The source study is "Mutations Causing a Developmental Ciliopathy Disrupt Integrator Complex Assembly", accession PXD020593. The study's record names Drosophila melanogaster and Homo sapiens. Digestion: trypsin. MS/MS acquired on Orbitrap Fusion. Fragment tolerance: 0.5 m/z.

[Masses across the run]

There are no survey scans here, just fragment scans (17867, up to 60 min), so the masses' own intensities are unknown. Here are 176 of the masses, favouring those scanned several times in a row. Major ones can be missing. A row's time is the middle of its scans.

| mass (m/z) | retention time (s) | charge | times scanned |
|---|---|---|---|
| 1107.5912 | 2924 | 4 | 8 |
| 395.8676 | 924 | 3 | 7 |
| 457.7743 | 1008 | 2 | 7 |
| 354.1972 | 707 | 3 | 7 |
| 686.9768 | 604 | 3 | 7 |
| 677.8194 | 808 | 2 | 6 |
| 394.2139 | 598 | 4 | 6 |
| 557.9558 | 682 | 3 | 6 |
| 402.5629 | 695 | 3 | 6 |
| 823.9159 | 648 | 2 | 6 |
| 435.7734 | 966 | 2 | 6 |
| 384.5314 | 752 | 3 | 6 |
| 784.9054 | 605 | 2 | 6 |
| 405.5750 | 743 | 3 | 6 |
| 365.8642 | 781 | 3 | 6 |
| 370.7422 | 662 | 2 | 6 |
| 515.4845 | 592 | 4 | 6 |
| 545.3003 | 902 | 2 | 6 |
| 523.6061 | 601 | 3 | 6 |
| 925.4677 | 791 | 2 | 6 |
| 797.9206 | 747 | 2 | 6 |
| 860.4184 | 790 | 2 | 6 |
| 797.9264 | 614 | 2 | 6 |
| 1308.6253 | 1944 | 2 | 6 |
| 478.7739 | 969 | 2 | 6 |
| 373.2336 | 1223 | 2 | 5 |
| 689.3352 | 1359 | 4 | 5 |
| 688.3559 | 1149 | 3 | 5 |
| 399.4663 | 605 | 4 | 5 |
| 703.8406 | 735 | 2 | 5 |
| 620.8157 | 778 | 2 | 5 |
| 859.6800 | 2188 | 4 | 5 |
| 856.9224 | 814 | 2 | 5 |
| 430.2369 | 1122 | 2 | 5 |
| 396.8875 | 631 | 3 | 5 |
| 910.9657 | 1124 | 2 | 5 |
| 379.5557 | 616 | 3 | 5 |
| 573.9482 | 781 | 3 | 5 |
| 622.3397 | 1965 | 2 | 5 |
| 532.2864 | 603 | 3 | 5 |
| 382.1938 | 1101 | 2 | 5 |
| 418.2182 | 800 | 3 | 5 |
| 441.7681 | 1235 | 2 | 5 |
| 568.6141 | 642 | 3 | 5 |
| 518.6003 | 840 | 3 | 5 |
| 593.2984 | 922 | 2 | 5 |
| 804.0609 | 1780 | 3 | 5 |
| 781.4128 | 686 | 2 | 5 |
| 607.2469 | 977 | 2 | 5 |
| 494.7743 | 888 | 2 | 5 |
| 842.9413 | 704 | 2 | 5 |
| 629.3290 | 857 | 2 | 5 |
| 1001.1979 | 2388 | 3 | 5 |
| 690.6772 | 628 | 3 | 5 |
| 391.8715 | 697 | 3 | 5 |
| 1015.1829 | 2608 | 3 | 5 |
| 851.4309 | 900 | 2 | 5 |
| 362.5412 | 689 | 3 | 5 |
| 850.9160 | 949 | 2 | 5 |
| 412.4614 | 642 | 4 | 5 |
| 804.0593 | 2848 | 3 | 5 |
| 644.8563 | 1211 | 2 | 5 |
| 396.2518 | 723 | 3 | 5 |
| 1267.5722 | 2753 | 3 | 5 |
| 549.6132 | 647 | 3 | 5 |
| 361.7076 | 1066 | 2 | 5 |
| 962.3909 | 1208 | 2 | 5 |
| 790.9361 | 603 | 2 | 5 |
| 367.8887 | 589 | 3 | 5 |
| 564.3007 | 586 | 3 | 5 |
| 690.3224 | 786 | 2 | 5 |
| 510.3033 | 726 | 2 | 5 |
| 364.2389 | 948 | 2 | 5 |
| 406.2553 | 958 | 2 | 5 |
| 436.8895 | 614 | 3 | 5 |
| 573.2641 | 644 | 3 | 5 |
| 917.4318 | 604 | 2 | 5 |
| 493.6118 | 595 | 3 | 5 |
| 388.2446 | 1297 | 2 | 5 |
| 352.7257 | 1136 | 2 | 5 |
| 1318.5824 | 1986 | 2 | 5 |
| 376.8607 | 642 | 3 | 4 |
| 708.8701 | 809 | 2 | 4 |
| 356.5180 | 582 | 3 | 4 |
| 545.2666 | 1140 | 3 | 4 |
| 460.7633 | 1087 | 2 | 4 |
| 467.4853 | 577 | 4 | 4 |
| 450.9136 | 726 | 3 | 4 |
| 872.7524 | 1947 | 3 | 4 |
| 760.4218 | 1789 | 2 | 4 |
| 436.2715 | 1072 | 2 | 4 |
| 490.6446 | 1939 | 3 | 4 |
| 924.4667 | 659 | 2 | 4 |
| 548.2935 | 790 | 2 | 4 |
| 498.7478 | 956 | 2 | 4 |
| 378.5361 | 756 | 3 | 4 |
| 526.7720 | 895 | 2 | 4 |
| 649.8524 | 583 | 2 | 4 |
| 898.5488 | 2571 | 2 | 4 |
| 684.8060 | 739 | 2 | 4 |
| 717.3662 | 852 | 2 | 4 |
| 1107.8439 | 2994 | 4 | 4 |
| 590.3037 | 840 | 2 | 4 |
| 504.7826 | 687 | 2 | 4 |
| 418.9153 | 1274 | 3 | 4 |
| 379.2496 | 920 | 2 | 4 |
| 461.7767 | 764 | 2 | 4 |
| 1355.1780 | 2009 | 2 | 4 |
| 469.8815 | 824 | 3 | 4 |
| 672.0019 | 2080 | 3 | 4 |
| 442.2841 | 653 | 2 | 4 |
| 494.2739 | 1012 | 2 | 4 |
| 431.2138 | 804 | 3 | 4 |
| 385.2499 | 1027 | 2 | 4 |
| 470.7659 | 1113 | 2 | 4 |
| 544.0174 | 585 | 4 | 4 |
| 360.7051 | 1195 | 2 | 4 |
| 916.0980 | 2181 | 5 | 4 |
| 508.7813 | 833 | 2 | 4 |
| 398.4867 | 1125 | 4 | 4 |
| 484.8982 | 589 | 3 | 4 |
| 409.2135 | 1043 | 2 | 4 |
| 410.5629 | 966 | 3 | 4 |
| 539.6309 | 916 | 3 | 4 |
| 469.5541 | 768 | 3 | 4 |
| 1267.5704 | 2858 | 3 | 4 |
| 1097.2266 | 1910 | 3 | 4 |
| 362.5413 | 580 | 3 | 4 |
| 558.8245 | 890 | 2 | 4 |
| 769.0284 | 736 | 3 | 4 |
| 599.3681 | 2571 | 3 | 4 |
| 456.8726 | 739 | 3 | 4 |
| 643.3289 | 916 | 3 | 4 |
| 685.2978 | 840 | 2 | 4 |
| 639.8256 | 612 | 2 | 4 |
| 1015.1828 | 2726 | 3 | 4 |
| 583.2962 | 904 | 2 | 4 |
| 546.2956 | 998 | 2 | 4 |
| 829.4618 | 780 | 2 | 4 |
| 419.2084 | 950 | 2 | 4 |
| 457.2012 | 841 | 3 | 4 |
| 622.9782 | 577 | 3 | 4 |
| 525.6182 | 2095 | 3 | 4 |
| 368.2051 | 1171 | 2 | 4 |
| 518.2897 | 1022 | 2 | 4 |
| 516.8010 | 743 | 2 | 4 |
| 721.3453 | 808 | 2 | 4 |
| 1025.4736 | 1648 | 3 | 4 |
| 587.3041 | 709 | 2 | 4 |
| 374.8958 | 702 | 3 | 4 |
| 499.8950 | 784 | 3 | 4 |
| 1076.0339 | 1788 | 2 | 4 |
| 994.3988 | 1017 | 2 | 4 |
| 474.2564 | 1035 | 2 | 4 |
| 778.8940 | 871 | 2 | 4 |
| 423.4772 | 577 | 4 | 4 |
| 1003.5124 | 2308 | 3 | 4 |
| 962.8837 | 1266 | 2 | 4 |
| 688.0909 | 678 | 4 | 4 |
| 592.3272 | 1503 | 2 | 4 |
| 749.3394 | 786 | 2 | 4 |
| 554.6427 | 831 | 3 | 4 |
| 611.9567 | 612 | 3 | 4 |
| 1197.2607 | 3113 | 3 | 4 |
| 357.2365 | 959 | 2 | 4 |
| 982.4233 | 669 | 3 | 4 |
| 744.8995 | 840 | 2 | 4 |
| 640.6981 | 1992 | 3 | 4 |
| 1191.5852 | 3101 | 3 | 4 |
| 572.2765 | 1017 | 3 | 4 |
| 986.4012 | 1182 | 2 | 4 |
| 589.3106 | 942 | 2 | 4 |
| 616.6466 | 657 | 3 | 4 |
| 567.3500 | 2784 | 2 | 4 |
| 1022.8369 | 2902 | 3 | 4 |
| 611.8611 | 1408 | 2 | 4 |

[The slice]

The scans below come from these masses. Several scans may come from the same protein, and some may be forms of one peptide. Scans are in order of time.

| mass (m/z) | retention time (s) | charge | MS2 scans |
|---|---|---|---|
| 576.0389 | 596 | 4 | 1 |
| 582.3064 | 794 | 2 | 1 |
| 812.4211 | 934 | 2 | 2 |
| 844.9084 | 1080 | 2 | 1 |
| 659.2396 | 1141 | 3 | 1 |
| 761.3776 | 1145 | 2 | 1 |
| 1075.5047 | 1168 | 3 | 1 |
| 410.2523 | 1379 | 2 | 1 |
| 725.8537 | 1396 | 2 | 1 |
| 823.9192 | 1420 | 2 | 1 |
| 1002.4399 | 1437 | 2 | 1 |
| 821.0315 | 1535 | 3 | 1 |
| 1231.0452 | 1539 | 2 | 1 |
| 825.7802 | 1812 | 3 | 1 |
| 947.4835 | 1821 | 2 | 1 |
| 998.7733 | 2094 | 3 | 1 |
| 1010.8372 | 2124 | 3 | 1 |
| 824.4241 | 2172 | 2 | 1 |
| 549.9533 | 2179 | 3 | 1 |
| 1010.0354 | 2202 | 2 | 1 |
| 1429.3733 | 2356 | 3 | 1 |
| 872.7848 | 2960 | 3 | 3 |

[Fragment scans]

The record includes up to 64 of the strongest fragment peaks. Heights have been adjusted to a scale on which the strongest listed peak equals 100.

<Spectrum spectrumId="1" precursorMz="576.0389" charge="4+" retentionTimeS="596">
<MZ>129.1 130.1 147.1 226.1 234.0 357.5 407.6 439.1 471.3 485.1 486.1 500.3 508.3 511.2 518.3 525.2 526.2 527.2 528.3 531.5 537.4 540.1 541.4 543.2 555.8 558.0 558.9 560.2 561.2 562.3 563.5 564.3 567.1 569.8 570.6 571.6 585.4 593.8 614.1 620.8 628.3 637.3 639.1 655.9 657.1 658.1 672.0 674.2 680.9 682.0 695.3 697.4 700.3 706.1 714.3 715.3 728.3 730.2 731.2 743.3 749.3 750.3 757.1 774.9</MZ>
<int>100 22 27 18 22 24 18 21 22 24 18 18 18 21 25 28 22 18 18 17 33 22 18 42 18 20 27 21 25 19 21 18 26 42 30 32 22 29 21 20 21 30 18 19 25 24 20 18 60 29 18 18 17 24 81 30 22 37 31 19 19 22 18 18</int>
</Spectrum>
Possible identities: {"KDSPGPGNSTSSATNSVPVKNEK": 0.99}
Peak assignments: 147.1 is y1+, 518.3 is y4+, 714.3 is y6+, 637.3 is y12++, 680.9 is y13++, 774.9 is y15++, 485.1 is b5+, 471.3 is b10++, 129.1 is y1-H2O+, 226.1 is b2-H2O+, 593.8 is b13++ or y11++, 571.6 is parent-H2O++++, 715.3 is y6+ isotope

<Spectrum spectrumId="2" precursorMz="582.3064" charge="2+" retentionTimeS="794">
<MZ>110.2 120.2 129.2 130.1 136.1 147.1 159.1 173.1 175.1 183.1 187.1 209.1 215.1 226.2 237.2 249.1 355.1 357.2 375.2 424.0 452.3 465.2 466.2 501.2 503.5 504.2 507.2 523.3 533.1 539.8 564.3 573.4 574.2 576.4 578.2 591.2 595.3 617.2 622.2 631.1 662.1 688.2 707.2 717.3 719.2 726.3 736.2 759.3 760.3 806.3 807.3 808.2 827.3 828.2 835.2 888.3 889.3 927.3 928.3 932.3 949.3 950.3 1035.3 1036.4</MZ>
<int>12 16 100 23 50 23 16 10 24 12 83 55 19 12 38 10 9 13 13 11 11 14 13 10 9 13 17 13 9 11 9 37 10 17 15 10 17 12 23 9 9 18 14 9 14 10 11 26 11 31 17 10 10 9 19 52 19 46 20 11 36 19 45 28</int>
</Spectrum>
Possible identities: {"KFEAALEAER": 0.90}
Peak assignments: 175.1 is y1+, 375.2 is y3+, 504.2 is y4+, 617.2 is y5+, 688.2 is y6+, 759.3 is y7+, 888.3 is y8+, 1035.3 is y9+, 573.4 is parent-H2O++, 760.3 is y7+ isotope, 889.3 is y8+ isotope, 1036.4 is y9+ isotope

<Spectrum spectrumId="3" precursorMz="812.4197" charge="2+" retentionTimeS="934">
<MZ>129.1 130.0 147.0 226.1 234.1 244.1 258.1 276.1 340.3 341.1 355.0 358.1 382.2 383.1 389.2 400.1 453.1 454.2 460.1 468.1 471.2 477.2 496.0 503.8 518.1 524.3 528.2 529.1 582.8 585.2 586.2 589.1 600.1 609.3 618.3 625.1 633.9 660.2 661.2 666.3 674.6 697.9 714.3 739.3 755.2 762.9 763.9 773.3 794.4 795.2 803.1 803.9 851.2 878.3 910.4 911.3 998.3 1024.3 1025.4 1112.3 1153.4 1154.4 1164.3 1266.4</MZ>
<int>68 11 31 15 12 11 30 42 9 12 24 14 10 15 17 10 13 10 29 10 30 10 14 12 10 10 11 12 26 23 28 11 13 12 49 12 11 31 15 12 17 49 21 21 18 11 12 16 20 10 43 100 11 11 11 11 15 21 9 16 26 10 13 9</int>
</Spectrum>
Possible identities: {"NDKLENHLAEAIEK": 0.99}
Peak assignments: 147.0 is y1+, 276.1 is y2+, 389.2 is y3+, 460.1 is y4+, 589.1 is y5+, 660.2 is y6+, 773.3 is y7+, 910.4 is y8+, 1024.3 is y9+, 1153.4 is y10+, 1266.4 is y11+, 633.9 is y11++, 697.9 is y12++, 358.1 is b3+, 471.2 is b4+, 600.1 is b5+, 714.3 is b6+, 851.2 is b7+, 618.3 is b11++, 129.1 is y1-H2O+, 341.1 is b3-NH3+, 453.1 is b4-H2O+, 803.9 is parent-H2O++, 661.2 is y6+ isotope, 1025.4 is y9+ isotope, 1154.4 is y10+ isotope

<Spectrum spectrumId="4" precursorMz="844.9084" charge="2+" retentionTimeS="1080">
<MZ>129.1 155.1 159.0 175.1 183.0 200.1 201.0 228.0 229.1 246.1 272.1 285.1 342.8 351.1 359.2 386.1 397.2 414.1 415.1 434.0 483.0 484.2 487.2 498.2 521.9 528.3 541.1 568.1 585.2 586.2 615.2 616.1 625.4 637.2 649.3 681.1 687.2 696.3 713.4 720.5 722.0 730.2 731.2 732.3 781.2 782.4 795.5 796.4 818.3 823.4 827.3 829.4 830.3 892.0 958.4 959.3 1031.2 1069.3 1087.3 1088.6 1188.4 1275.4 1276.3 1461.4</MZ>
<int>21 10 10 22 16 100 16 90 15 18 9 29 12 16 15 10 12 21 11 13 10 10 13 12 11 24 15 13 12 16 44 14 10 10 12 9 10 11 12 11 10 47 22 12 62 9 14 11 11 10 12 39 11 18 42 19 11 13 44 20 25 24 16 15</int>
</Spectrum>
Possible identities: {"NLGESTEEVDQQIAR": 0.99}
Peak assignments: 175.1 is y1+, 246.1 is y2+, 359.2 is y3+, 487.2 is y4+, 615.2 is y5+, 730.2 is y6+, 829.4 is y7+, 958.4 is y8+, 1087.3 is y9+, 1188.4 is y10+, 1275.4 is y11+, 1461.4 is y13+, 228.0 is b2+, 285.1 is b3+, 414.1 is b4+, 397.2 is b4-NH3+, 483.0 is b5-H2O+, 484.2 is b5-NH3+, 585.2 is b6-NH3+, 200.1 is a2+, 386.1 is a4+, 616.1 is y5+ isotope, 830.3 is y7+ isotope, 1276.3 is y11+ isotope

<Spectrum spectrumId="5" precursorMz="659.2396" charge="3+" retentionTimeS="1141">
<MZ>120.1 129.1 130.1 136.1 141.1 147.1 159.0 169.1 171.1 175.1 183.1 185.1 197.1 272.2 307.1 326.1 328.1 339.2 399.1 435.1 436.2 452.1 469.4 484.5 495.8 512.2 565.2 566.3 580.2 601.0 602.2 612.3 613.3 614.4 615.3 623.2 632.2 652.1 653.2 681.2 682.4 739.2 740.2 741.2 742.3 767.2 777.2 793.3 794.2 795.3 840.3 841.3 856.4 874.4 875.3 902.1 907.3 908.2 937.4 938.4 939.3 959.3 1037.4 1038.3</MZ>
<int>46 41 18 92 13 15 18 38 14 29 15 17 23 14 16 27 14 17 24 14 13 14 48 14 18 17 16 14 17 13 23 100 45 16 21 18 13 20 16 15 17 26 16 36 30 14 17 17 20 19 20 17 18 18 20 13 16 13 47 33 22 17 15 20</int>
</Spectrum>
Possible identities: unknown

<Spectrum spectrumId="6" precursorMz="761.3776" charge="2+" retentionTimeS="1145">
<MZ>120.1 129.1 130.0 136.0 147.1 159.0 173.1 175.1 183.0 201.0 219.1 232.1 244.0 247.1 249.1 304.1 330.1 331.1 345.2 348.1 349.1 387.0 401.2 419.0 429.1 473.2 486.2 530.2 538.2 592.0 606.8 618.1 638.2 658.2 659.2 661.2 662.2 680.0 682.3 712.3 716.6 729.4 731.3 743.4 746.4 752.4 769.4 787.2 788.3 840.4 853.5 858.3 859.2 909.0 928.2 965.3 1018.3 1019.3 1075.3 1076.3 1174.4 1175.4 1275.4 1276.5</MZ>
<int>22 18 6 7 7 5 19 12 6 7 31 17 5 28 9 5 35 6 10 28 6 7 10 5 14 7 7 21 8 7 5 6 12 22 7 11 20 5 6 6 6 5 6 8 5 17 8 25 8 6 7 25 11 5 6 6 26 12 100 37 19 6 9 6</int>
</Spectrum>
Possible identities: {"VFTVGC(+57.02)AEQGQLGR": 0.99}
Peak assignments: 175.1 is y1+, 232.1 is y2+, 345.2 is y3+, 473.2 is y4+, 530.2 is y5+, 658.2 is y6+, 787.2 is y7+, 858.3 is y8+, 1018.3 is y9+, 1075.3 is y10+, 538.2 is y10++, 1174.4 is y11+, 1275.4 is y12+, 638.2 is y12++, 247.1 is b2+, 348.1 is b3+, 769.4 is y7-H2O+, 840.4 is y8-H2O+, 330.1 is b3-H2O+, 429.1 is b4-H2O+, 486.2 is b5-H2O+, 219.1 is a2+, 419.0 is a4+, 752.4 is parent-H2O++, 120.1 is F immonium, 659.2 is y6+ isotope, 788.3 is y7+ isotope, 859.2 is y8+ isotope, 1019.3 is y9+ isotope, 1076.3 is y10+ isotope, 1175.4 is y11+ isotope, 1276.5 is y12+ isotope

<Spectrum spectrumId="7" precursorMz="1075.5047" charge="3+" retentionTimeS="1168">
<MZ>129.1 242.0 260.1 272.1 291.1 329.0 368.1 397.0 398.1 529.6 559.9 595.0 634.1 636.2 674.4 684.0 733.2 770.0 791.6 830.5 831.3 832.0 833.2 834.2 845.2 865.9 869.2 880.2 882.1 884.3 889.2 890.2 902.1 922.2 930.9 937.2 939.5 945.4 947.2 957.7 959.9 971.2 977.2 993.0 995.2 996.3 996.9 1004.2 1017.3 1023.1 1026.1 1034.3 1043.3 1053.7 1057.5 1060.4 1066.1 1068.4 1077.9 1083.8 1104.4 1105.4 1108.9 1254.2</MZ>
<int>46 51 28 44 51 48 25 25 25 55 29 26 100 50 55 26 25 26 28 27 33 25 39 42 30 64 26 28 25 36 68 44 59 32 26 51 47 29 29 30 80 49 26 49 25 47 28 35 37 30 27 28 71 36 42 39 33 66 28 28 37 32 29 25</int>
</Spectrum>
Possible identities: {"MQYLHC(+57.02)C(+57.02)LQIAPNQEGMVQAGGQGHGLAR": 0.90}
Peak assignments: 939.5 is y19++, 996.3 is y20++, 1060.4 is y21++, 260.1 is b2+, 833.2 is b6+, 674.4 is b10++, 937.2 is b25+++, 398.1 is y8++ or y4-H2O+

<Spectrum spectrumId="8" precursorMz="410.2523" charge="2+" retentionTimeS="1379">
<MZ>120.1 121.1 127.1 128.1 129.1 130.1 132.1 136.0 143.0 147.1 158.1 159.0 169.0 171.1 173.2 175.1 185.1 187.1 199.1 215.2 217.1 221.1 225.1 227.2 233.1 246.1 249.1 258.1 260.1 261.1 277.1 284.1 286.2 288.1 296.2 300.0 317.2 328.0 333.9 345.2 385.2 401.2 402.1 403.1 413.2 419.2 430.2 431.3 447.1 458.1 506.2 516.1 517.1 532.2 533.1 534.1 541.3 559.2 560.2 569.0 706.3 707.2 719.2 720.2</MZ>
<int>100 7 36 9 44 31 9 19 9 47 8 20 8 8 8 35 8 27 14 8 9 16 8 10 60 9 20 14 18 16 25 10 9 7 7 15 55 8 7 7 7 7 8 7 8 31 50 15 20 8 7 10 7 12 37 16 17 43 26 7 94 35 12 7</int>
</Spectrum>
Possible identities: {"IFELGLK": 0.90}
Peak assignments: 147.1 is y1+, 260.1 is y2+, 317.2 is y3+, 430.2 is y4+, 559.2 is y5+, 706.3 is y6+, 129.1 is y1-H2O+, 413.2 is y4-NH3+, 541.3 is y5-H2O+, 233.1 is a2+, 401.2 is parent-H2O++, 120.1 is F immonium, 431.3 is y4+ isotope, 707.2 is y6+ isotope

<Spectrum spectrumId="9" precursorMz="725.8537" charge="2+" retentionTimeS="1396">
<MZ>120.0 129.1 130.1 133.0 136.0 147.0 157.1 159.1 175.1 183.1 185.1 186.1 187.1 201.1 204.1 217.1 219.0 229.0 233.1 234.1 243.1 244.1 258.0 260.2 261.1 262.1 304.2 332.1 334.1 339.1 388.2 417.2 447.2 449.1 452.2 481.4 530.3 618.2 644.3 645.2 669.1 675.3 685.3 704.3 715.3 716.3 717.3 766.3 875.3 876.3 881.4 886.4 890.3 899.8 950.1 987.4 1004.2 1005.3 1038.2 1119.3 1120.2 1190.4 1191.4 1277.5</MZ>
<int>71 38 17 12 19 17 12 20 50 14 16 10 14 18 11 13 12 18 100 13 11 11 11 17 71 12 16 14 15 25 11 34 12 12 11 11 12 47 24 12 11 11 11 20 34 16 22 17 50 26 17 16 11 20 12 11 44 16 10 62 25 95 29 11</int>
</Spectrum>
Possible identities: {"IFADEC(+57.02)ANILER": 0.99}
Peak assignments: 175.1 is y1+, 417.2 is y3+, 530.3 is y4+, 644.3 is y5+, 715.3 is y6+, 875.3 is y7+, 1004.2 is y8+, 1119.3 is y9+, 1190.4 is y10+, 669.1 is y11++, 261.1 is b2+, 332.1 is b3+, 447.2 is b4+, 157.1 is y1-H2O+, 987.4 is y8-NH3+, 243.1 is b2-H2O+, 233.1 is a2+, 304.2 is y2+ or a3+, 120.0 is F immonium, 645.2 is y5+ isotope, 716.3 is y6+ isotope, 876.3 is y7+ isotope, 1005.3 is y8+ isotope, 1120.2 is y9+ isotope, 1191.4 is y10+ isotope

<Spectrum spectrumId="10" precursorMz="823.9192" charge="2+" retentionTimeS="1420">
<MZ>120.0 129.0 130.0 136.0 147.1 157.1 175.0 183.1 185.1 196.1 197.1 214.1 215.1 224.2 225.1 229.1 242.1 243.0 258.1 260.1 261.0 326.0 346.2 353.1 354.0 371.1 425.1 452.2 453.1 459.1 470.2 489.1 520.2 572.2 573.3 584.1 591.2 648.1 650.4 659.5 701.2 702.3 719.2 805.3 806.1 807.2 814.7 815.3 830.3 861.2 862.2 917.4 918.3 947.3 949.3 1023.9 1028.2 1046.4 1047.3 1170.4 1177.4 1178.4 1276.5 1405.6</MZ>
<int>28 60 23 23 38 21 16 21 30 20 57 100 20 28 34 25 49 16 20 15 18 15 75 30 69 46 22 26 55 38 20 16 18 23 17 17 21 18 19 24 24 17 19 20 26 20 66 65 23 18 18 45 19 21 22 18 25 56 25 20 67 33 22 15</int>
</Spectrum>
Possible identities: {"QIEVMESEELIAQK": 0.99}
Peak assignments: 147.1 is y1+, 346.2 is y3+, 459.1 is y4+, 572.2 is y5+, 701.2 is y6+, 830.3 is y7+, 917.4 is y8+, 1046.4 is y9+, 1177.4 is y10+, 1276.5 is y11+, 1405.6 is y12+, 242.1 is b2+, 371.1 is b3+, 470.2 is b4+, 129.0 is y1-H2O+, 258.1 is y2-NH3+, 224.2 is b2-H2O+, 225.1 is b2-NH3+, 353.1 is b3-H2O+, 354.0 is b3-NH3+, 452.2 is b4-H2O+, 453.1 is b4-NH3+, 584.1 is b5-NH3+, 1170.4 is b10-H2O+, 214.1 is a2+, 814.7 is parent-H2O++, 918.3 is y8+ isotope, 1047.3 is y9+ isotope, 1178.4 is y10+ isotope

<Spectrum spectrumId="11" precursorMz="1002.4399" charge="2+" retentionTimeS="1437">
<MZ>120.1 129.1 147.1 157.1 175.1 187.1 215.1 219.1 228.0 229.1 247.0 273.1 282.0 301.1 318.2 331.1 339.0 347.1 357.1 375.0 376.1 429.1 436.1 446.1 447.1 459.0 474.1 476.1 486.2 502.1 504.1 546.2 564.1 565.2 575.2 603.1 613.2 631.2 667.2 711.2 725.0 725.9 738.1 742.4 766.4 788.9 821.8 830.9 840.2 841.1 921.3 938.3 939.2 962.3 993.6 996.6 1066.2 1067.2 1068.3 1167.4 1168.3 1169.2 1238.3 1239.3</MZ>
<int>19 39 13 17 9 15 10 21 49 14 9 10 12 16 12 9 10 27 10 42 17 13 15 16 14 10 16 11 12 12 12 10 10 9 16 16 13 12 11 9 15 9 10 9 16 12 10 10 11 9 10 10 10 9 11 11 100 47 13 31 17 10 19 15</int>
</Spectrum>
Possible identities: {"GVAFVEYATPEDC(+57.02)ESAMK": 0.99}
Peak assignments: 147.1 is y1+, 436.1 is y4+, 725.0 is y6+, 840.2 is y7+, 1066.2 is y9+, 1167.4 is y10+, 1238.3 is y11+, 157.1 is b2+, 228.0 is b3+, 375.0 is b4+, 474.1 is b5+, 603.1 is b6+, 766.4 is b7+, 938.3 is b9+, 331.1 is y3-H2O+, 357.1 is b4-H2O+, 129.1 is a2+, 347.1 is a4+, 446.1 is a5+, 738.1 is a7+, 575.2 is a6+ or y10-H2O++, 993.6 is parent-H2O++, 120.1 is F immonium, 725.9 is y6+ isotope, 1067.2 is y9+ isotope, 1168.3 is y10+ isotope, 1239.3 is y11+ isotope

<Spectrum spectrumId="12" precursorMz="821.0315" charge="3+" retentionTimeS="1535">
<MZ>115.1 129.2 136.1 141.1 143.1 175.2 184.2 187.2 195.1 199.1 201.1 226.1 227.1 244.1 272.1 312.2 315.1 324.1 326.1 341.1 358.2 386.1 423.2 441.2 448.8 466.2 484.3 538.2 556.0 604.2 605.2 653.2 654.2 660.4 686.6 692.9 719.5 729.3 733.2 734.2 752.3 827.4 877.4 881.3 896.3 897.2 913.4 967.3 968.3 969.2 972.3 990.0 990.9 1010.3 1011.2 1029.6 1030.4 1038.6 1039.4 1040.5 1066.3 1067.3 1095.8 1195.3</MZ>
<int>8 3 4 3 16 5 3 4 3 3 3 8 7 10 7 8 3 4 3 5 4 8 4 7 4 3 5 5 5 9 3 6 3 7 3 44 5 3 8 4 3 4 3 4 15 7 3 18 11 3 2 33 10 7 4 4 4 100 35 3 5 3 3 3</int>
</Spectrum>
Possible identities: {"AAENPPEVDDVEEVAYEYEHR": 0.99}
Peak assignments: 175.2 is y1+, 312.2 is y2+, 441.2 is y3+, 604.2 is y4+, 733.2 is y5+, 896.3 is y6+, 967.3 is y7+, 827.4 is y13++, 990.0 is y16++, 692.9 is y17+++, 143.1 is b2+, 272.1 is b3+, 386.1 is b4+, 423.2 is y3-H2O+, 466.2 is b5-NH3+, 115.1 is a2+, 244.1 is a3+, 1038.6 is y17++ or b10+, 136.1 is Y immonium, 605.2 is y4+ isotope, 734.2 is y5+ isotope, 897.2 is y6+ isotope, 968.3 is y7+ isotope

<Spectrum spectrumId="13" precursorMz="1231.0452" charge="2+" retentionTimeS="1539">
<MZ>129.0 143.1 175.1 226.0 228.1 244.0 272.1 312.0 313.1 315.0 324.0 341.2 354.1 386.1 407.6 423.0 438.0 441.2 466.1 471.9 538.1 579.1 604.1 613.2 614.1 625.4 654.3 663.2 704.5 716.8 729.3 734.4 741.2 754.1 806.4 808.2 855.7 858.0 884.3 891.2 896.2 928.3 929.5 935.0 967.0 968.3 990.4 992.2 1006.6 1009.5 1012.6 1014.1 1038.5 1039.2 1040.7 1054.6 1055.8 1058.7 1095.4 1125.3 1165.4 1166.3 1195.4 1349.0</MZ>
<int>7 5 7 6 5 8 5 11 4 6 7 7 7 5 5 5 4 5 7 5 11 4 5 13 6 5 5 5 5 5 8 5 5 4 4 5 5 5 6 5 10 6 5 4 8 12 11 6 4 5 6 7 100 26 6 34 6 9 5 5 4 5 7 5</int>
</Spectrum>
The same neutral mass as scan 12, at another charge and at about the same time. The peaks in common include scan 12's b4+, y1+, y2+, y3+, y4+, y6+, y7+ and y16++.
Possible identities: {"AAENPPEVDDVEEVAYEYEHR": 0.99}
Peak assignments: 175.1 is y1+, 312.0 is y2+, 441.2 is y3+, 604.1 is y4+, 896.2 is y6+, 967.0 is y7+, 1195.4 is y9+, 990.4 is y16++, 1095.4 is y18++, 143.1 is b2+, 272.1 is b3+, 386.1 is b4+, 808.2 is b8+, 423.0 is y3-H2O+, 466.1 is b5-NH3+, 244.0 is a3+, 1038.5 is y17++ or b10+

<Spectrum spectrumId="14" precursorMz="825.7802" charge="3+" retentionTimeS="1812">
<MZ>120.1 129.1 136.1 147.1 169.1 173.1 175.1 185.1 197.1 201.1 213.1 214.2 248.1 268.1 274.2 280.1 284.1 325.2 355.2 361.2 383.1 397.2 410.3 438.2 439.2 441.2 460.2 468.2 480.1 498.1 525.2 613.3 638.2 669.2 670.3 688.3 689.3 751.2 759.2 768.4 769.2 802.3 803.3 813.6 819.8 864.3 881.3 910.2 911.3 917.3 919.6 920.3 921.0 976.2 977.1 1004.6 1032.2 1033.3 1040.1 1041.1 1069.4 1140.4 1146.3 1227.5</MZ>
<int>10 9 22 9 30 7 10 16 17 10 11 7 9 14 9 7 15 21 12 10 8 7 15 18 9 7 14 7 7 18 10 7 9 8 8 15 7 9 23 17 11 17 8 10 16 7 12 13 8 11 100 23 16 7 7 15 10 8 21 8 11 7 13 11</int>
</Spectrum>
Possible identities: {"LSPVAGIPDAVDISAGGMHNLVLTK": 0.98}
Peak assignments: 147.1 is y1+, 248.1 is y2+, 361.2 is y3+, 460.2 is y4+, 1069.4 is y10+, 1140.4 is y11+, 1227.5 is y12+, 410.3 is y12+++, 813.6 is y16++, 919.6 is y18++, 976.2 is y19++, 1004.6 is y20++, 1040.1 is y21++, 201.1 is b2+, 397.2 is b4+, 468.2 is b5+, 525.2 is b6+, 638.2 is b7+, 129.1 is y1-H2O+, 280.1 is b3-H2O+, 173.1 is a2+, 670.3 is y20+++ or y6-NH3+

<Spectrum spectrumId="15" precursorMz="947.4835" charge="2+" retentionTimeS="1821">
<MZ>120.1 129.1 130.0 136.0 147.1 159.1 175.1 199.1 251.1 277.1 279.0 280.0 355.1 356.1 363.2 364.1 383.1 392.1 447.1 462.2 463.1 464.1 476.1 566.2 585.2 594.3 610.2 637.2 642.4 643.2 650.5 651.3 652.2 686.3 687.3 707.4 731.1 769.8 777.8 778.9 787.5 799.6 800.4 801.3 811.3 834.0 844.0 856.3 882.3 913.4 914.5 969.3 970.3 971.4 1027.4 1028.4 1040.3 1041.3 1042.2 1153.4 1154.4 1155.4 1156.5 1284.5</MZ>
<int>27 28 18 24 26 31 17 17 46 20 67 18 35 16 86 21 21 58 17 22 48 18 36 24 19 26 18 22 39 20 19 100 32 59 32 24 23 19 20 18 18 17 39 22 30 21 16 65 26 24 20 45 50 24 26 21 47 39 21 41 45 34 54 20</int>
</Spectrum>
Possible identities: {"DYIAFEQNINPIISEK": 0.99}
Peak assignments: 147.1 is y1+, 363.2 is y3+, 476.1 is y4+, 686.3 is y6+, 800.4 is y7+, 913.4 is y8+, 1027.4 is y9+, 1284.5 is y11+, 279.0 is b2+, 392.1 is b3+, 463.1 is b4+, 610.2 is b5+, 129.1 is y1-H2O+, 251.1 is a2+, 120.1 is F immonium, 136.0 is Y immonium, 464.1 is b4+ isotope, 687.3 is y6+ isotope, 801.3 is y7+ isotope, 1028.4 is y9+ isotope

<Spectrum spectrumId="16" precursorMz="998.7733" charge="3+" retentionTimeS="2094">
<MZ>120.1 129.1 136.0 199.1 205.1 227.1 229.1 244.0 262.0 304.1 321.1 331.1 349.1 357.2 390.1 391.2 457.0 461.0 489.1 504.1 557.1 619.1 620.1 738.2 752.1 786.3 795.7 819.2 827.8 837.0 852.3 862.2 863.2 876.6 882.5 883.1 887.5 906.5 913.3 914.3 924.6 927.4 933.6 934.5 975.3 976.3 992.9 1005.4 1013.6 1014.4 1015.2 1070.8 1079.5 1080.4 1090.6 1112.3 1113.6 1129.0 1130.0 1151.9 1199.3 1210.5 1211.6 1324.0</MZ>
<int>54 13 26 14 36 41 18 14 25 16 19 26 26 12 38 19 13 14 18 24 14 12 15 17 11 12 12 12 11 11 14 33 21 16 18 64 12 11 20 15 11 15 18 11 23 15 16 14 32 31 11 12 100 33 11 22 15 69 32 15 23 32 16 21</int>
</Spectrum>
Possible identities: {"FGGSPEYVMC(+57.02)YIDYLSHLNEDNNTR": 0.99}
Peak assignments: 390.1 is y3+, 504.1 is y4+, 619.1 is y5+, 862.2 is y7+, 975.3 is y8+, 1112.3 is y9+, 1199.3 is y10+, 795.7 is y13++, 852.3 is y14++, 1013.6 is y16++, 1079.5 is y17++, 1129.0 is y18++, 1210.5 is y19++, 1324.0 is y21++, 883.1 is y21+++, 205.1 is b2+, 262.0 is b3+, 349.1 is b4+, 244.0 is b3-H2O+, 331.1 is b4-H2O+, 819.2 is b8-H2O+, 557.1 is b6-H2O+ or y9++, 738.2 is b7+ or y12++, 992.9 is parent-H2O+++, 120.1 is F immonium, 136.0 is Y immonium, 863.2 is y7+ isotope, 976.3 is y8+ isotope

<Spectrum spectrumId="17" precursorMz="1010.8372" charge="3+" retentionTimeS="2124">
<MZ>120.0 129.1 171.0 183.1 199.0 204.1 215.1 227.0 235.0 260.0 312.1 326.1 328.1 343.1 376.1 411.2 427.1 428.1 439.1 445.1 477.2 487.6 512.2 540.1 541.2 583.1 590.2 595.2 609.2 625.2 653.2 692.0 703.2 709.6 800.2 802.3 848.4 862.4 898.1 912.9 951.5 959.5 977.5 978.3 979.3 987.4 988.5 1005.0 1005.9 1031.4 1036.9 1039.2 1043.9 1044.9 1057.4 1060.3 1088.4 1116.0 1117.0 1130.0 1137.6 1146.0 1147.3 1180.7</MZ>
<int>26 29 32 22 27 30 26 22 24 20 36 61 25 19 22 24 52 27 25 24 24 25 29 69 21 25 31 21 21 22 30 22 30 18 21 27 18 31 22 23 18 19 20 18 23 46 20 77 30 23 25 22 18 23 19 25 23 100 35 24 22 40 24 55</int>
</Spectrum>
Possible identities: {"TPIDLMEGTVC(+57.02)C(+57.02)SIASGADHLVILTTAGK": 0.99}
Peak assignments: 204.1 is y2+, 376.1 is y4+, 477.2 is y5+, 590.2 is y6+, 703.2 is y7+, 802.3 is y8+, 692.0 is y14++, 987.4 is y19++, 1036.9 is y20++, 1116.0 is y22++, 1180.7 is y23++, 199.0 is b2+, 312.1 is b3+, 427.1 is b4+, 540.1 is b5+, 800.2 is b7+, 1057.4 is b10+, 171.0 is a2+, 512.2 is a5+, 1005.0 is parent-H2O+++, 541.2 is b5+ isotope

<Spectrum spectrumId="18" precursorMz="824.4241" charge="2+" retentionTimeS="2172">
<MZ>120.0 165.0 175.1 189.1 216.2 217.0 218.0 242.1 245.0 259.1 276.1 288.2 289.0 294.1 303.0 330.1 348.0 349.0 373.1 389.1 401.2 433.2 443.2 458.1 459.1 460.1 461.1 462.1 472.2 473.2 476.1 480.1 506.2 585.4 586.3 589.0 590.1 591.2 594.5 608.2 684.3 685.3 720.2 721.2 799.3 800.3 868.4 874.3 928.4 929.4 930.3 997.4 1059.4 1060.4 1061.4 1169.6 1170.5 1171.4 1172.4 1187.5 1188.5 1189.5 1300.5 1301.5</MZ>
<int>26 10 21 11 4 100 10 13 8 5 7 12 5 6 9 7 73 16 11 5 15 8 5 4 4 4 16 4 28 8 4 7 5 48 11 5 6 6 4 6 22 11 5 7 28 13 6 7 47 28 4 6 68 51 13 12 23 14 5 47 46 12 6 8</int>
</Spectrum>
Possible identities: {"SEMIQMEDVLALIR": 0.99}
Peak assignments: 175.1 is y1+, 288.2 is y2+, 401.2 is y3+, 472.2 is y4+, 585.4 is y5+, 684.3 is y6+, 799.3 is y7+, 928.4 is y8+, 1059.4 is y9+, 1187.5 is y10+, 594.5 is y10++, 1300.5 is y11+, 217.0 is b2+, 348.0 is b3+, 461.1 is b4+, 589.0 is b5+, 720.2 is b6+, 1169.6 is y10-H2O+, 1170.5 is y10-NH3+, 330.1 is b3-H2O+, 443.2 is b4-H2O+, 189.1 is a2+, 433.2 is a4+, 462.1 is b4+ isotope, 473.2 is y4+ isotope, 586.3 is y5+ isotope, 685.3 is y6+ isotope, 800.3 is y7+ isotope, 929.4 is y8+ isotope, 1060.4 is y9+ isotope, 1171.4 is y10-NH3+ isotope

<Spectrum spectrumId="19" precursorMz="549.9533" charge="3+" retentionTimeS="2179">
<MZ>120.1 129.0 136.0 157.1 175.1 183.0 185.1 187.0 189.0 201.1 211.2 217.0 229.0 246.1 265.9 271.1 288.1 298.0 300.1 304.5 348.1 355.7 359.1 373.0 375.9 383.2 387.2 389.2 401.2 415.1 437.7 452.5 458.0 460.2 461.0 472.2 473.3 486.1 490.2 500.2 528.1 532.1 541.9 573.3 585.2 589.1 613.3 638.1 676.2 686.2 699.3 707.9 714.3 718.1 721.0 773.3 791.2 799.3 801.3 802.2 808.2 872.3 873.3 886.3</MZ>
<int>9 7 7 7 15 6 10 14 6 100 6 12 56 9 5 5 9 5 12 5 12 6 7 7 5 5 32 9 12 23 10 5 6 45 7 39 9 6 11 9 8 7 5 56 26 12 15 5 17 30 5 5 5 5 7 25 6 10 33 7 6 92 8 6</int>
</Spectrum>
The same neutral mass as scan 18, at another charge and at about the same time. Recurring here: that scan's b3+, b5+, y1+, y2+, y3+, y4+, y5+ and y7+.
Possible identities: {"SEMIQMEDVLALIR": 0.99}
Peak assignments: 175.1 is y1+, 288.1 is y2+, 401.2 is y3+, 201.1 is y3++, 472.2 is y4+, 585.2 is y5+, 799.3 is y7+, 217.0 is b2+, 348.1 is b3+, 589.1 is b5+, 532.1 is b9++, 271.1 is y2-NH3+, 383.2 is y3-H2O+, 189.0 is a2+, 473.3 is y4+ isotope

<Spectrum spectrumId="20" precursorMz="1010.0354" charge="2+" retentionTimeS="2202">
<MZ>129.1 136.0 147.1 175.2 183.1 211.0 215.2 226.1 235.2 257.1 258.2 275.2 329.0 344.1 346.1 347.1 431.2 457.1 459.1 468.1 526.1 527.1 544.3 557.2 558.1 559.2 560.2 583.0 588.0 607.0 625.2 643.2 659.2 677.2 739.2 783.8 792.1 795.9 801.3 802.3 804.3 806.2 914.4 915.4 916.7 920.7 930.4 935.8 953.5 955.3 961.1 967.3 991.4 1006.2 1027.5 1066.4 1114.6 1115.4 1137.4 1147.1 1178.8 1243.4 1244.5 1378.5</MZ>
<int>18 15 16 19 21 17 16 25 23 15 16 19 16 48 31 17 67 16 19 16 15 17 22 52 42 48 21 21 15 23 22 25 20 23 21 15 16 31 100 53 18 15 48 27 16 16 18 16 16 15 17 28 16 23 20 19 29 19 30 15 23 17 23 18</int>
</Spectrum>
Possible identities: {"VDEVYAVESLIPSSLLER": 0.99}
Peak assignments: 801.3 is y7+, 914.4 is y8+, 1027.5 is y9+, 1114.6 is y10+, 1243.4 is y11+, 344.1 is b3+, 677.2 is b6+, 588.0 is b5-H2O+, 659.2 is b6-H2O+, 136.0 is Y immonium, 802.3 is y7+ isotope, 915.4 is y8+ isotope, 1115.4 is y10+ isotope

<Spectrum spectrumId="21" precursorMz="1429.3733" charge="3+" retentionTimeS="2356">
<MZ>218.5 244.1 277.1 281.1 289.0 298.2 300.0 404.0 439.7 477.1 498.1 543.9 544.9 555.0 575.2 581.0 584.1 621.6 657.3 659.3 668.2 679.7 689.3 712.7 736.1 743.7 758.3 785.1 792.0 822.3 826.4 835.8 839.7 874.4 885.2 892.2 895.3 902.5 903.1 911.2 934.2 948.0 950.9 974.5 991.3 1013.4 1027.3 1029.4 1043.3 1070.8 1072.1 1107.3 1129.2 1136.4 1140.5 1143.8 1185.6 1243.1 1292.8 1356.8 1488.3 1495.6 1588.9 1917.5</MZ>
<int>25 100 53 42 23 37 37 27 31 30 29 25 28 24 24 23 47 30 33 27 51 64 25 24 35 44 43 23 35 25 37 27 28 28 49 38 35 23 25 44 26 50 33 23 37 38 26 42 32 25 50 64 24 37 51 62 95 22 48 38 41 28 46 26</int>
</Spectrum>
Possible identities: none found

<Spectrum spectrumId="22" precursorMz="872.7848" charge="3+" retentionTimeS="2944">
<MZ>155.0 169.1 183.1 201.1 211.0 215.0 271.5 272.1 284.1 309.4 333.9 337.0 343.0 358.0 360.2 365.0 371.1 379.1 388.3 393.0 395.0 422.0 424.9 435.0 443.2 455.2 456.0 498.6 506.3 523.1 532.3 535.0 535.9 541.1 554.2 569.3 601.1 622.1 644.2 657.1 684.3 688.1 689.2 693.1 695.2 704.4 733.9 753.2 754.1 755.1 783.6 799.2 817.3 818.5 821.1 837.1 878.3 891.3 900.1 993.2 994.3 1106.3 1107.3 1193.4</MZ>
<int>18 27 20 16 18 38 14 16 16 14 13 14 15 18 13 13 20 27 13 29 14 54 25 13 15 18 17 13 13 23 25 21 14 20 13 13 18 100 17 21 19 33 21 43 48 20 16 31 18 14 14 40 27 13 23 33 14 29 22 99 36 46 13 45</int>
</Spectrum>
Possible identities: unidentified

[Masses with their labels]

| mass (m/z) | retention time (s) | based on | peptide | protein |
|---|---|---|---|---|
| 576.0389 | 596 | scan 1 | KDSPGPGNSTSSATNSVPVKNEK | Bre1 |
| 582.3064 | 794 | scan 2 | KFEAALEAER | - |
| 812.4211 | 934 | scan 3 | NDKLENHLAEAIEK | Bre1 |
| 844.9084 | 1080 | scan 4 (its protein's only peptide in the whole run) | NLGESTEEVDQQIAR | REPTOR (rests on one peptide) |
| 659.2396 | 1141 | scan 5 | unknown | - |
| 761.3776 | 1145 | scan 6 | VFTVGC(+57.02)AEQGQLGR | Rcc1 |
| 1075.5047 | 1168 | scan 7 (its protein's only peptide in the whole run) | MQYLHC(+57.02)C(+57.02)LQIAPNQEGMVQAGGQGHGLAR | LINC00304 (rests on one peptide) |
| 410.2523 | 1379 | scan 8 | IFELGLK | su(f) (or a close relative) |
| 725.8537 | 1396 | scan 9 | IFADEC(+57.02)ANILER | su(f) |
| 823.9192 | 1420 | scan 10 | QIEVMESEELIAQK | Bre1 |
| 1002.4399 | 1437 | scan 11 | GVAFVEYATPEDC(+57.02)ESAMK | RnpS1 |
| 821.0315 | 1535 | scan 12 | AAENPPEVDDVEEVAYEYEHR | qkr58E-3 |
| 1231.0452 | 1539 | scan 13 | AAENPPEVDDVEEVAYEYEHR | qkr58E-3 |
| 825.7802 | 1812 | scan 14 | LSPVAGIPDAVDISAGGMHNLVLTK | Rcc1 |
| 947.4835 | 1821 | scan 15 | DYIAFEQNINPIISEK | su(f) |
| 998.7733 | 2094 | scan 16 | FGGSPEYVMC(+57.02)YIDYLSHLNEDNNTR | su(f) |
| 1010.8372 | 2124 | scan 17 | TPIDLMEGTVC(+57.02)C(+57.02)SIASGADHLVILTTAGK | Rcc1 |
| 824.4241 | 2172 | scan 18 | SEMIQMEDVLALIR | Bre1 |
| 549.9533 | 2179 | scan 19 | SEMIQMEDVLALIR | Bre1 |
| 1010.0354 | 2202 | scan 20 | VDEVYAVESLIPSSLLER | Polr1E |
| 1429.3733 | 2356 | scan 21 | unknown | - |
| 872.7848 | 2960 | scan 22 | unknown | - |

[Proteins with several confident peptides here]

- Scans 1, 3, 10, 18 and 19: 4 peptides of E3 ubiquitin-protein ligase Bre1 (Bre1, Q9VRP9). These scans cover residues 290-303, 435-448, 452-465 and 630-652 of its 1044 residues.
- Scans 6, 14 and 17: 3 peptides of Regulator of chromosome condensation (Rcc1, P25171). These scans cover residues 67-91 and 170-212 of its 547 residues.
- Scans 8, 9, 15 and 16: 4 peptides of Protein suppressor of forked (su(f), P25991). These scans cover residues 190-205, 352-363, 465-471 and 473-497 of its 765 residues. 1 of the peptides could also come from a close relative.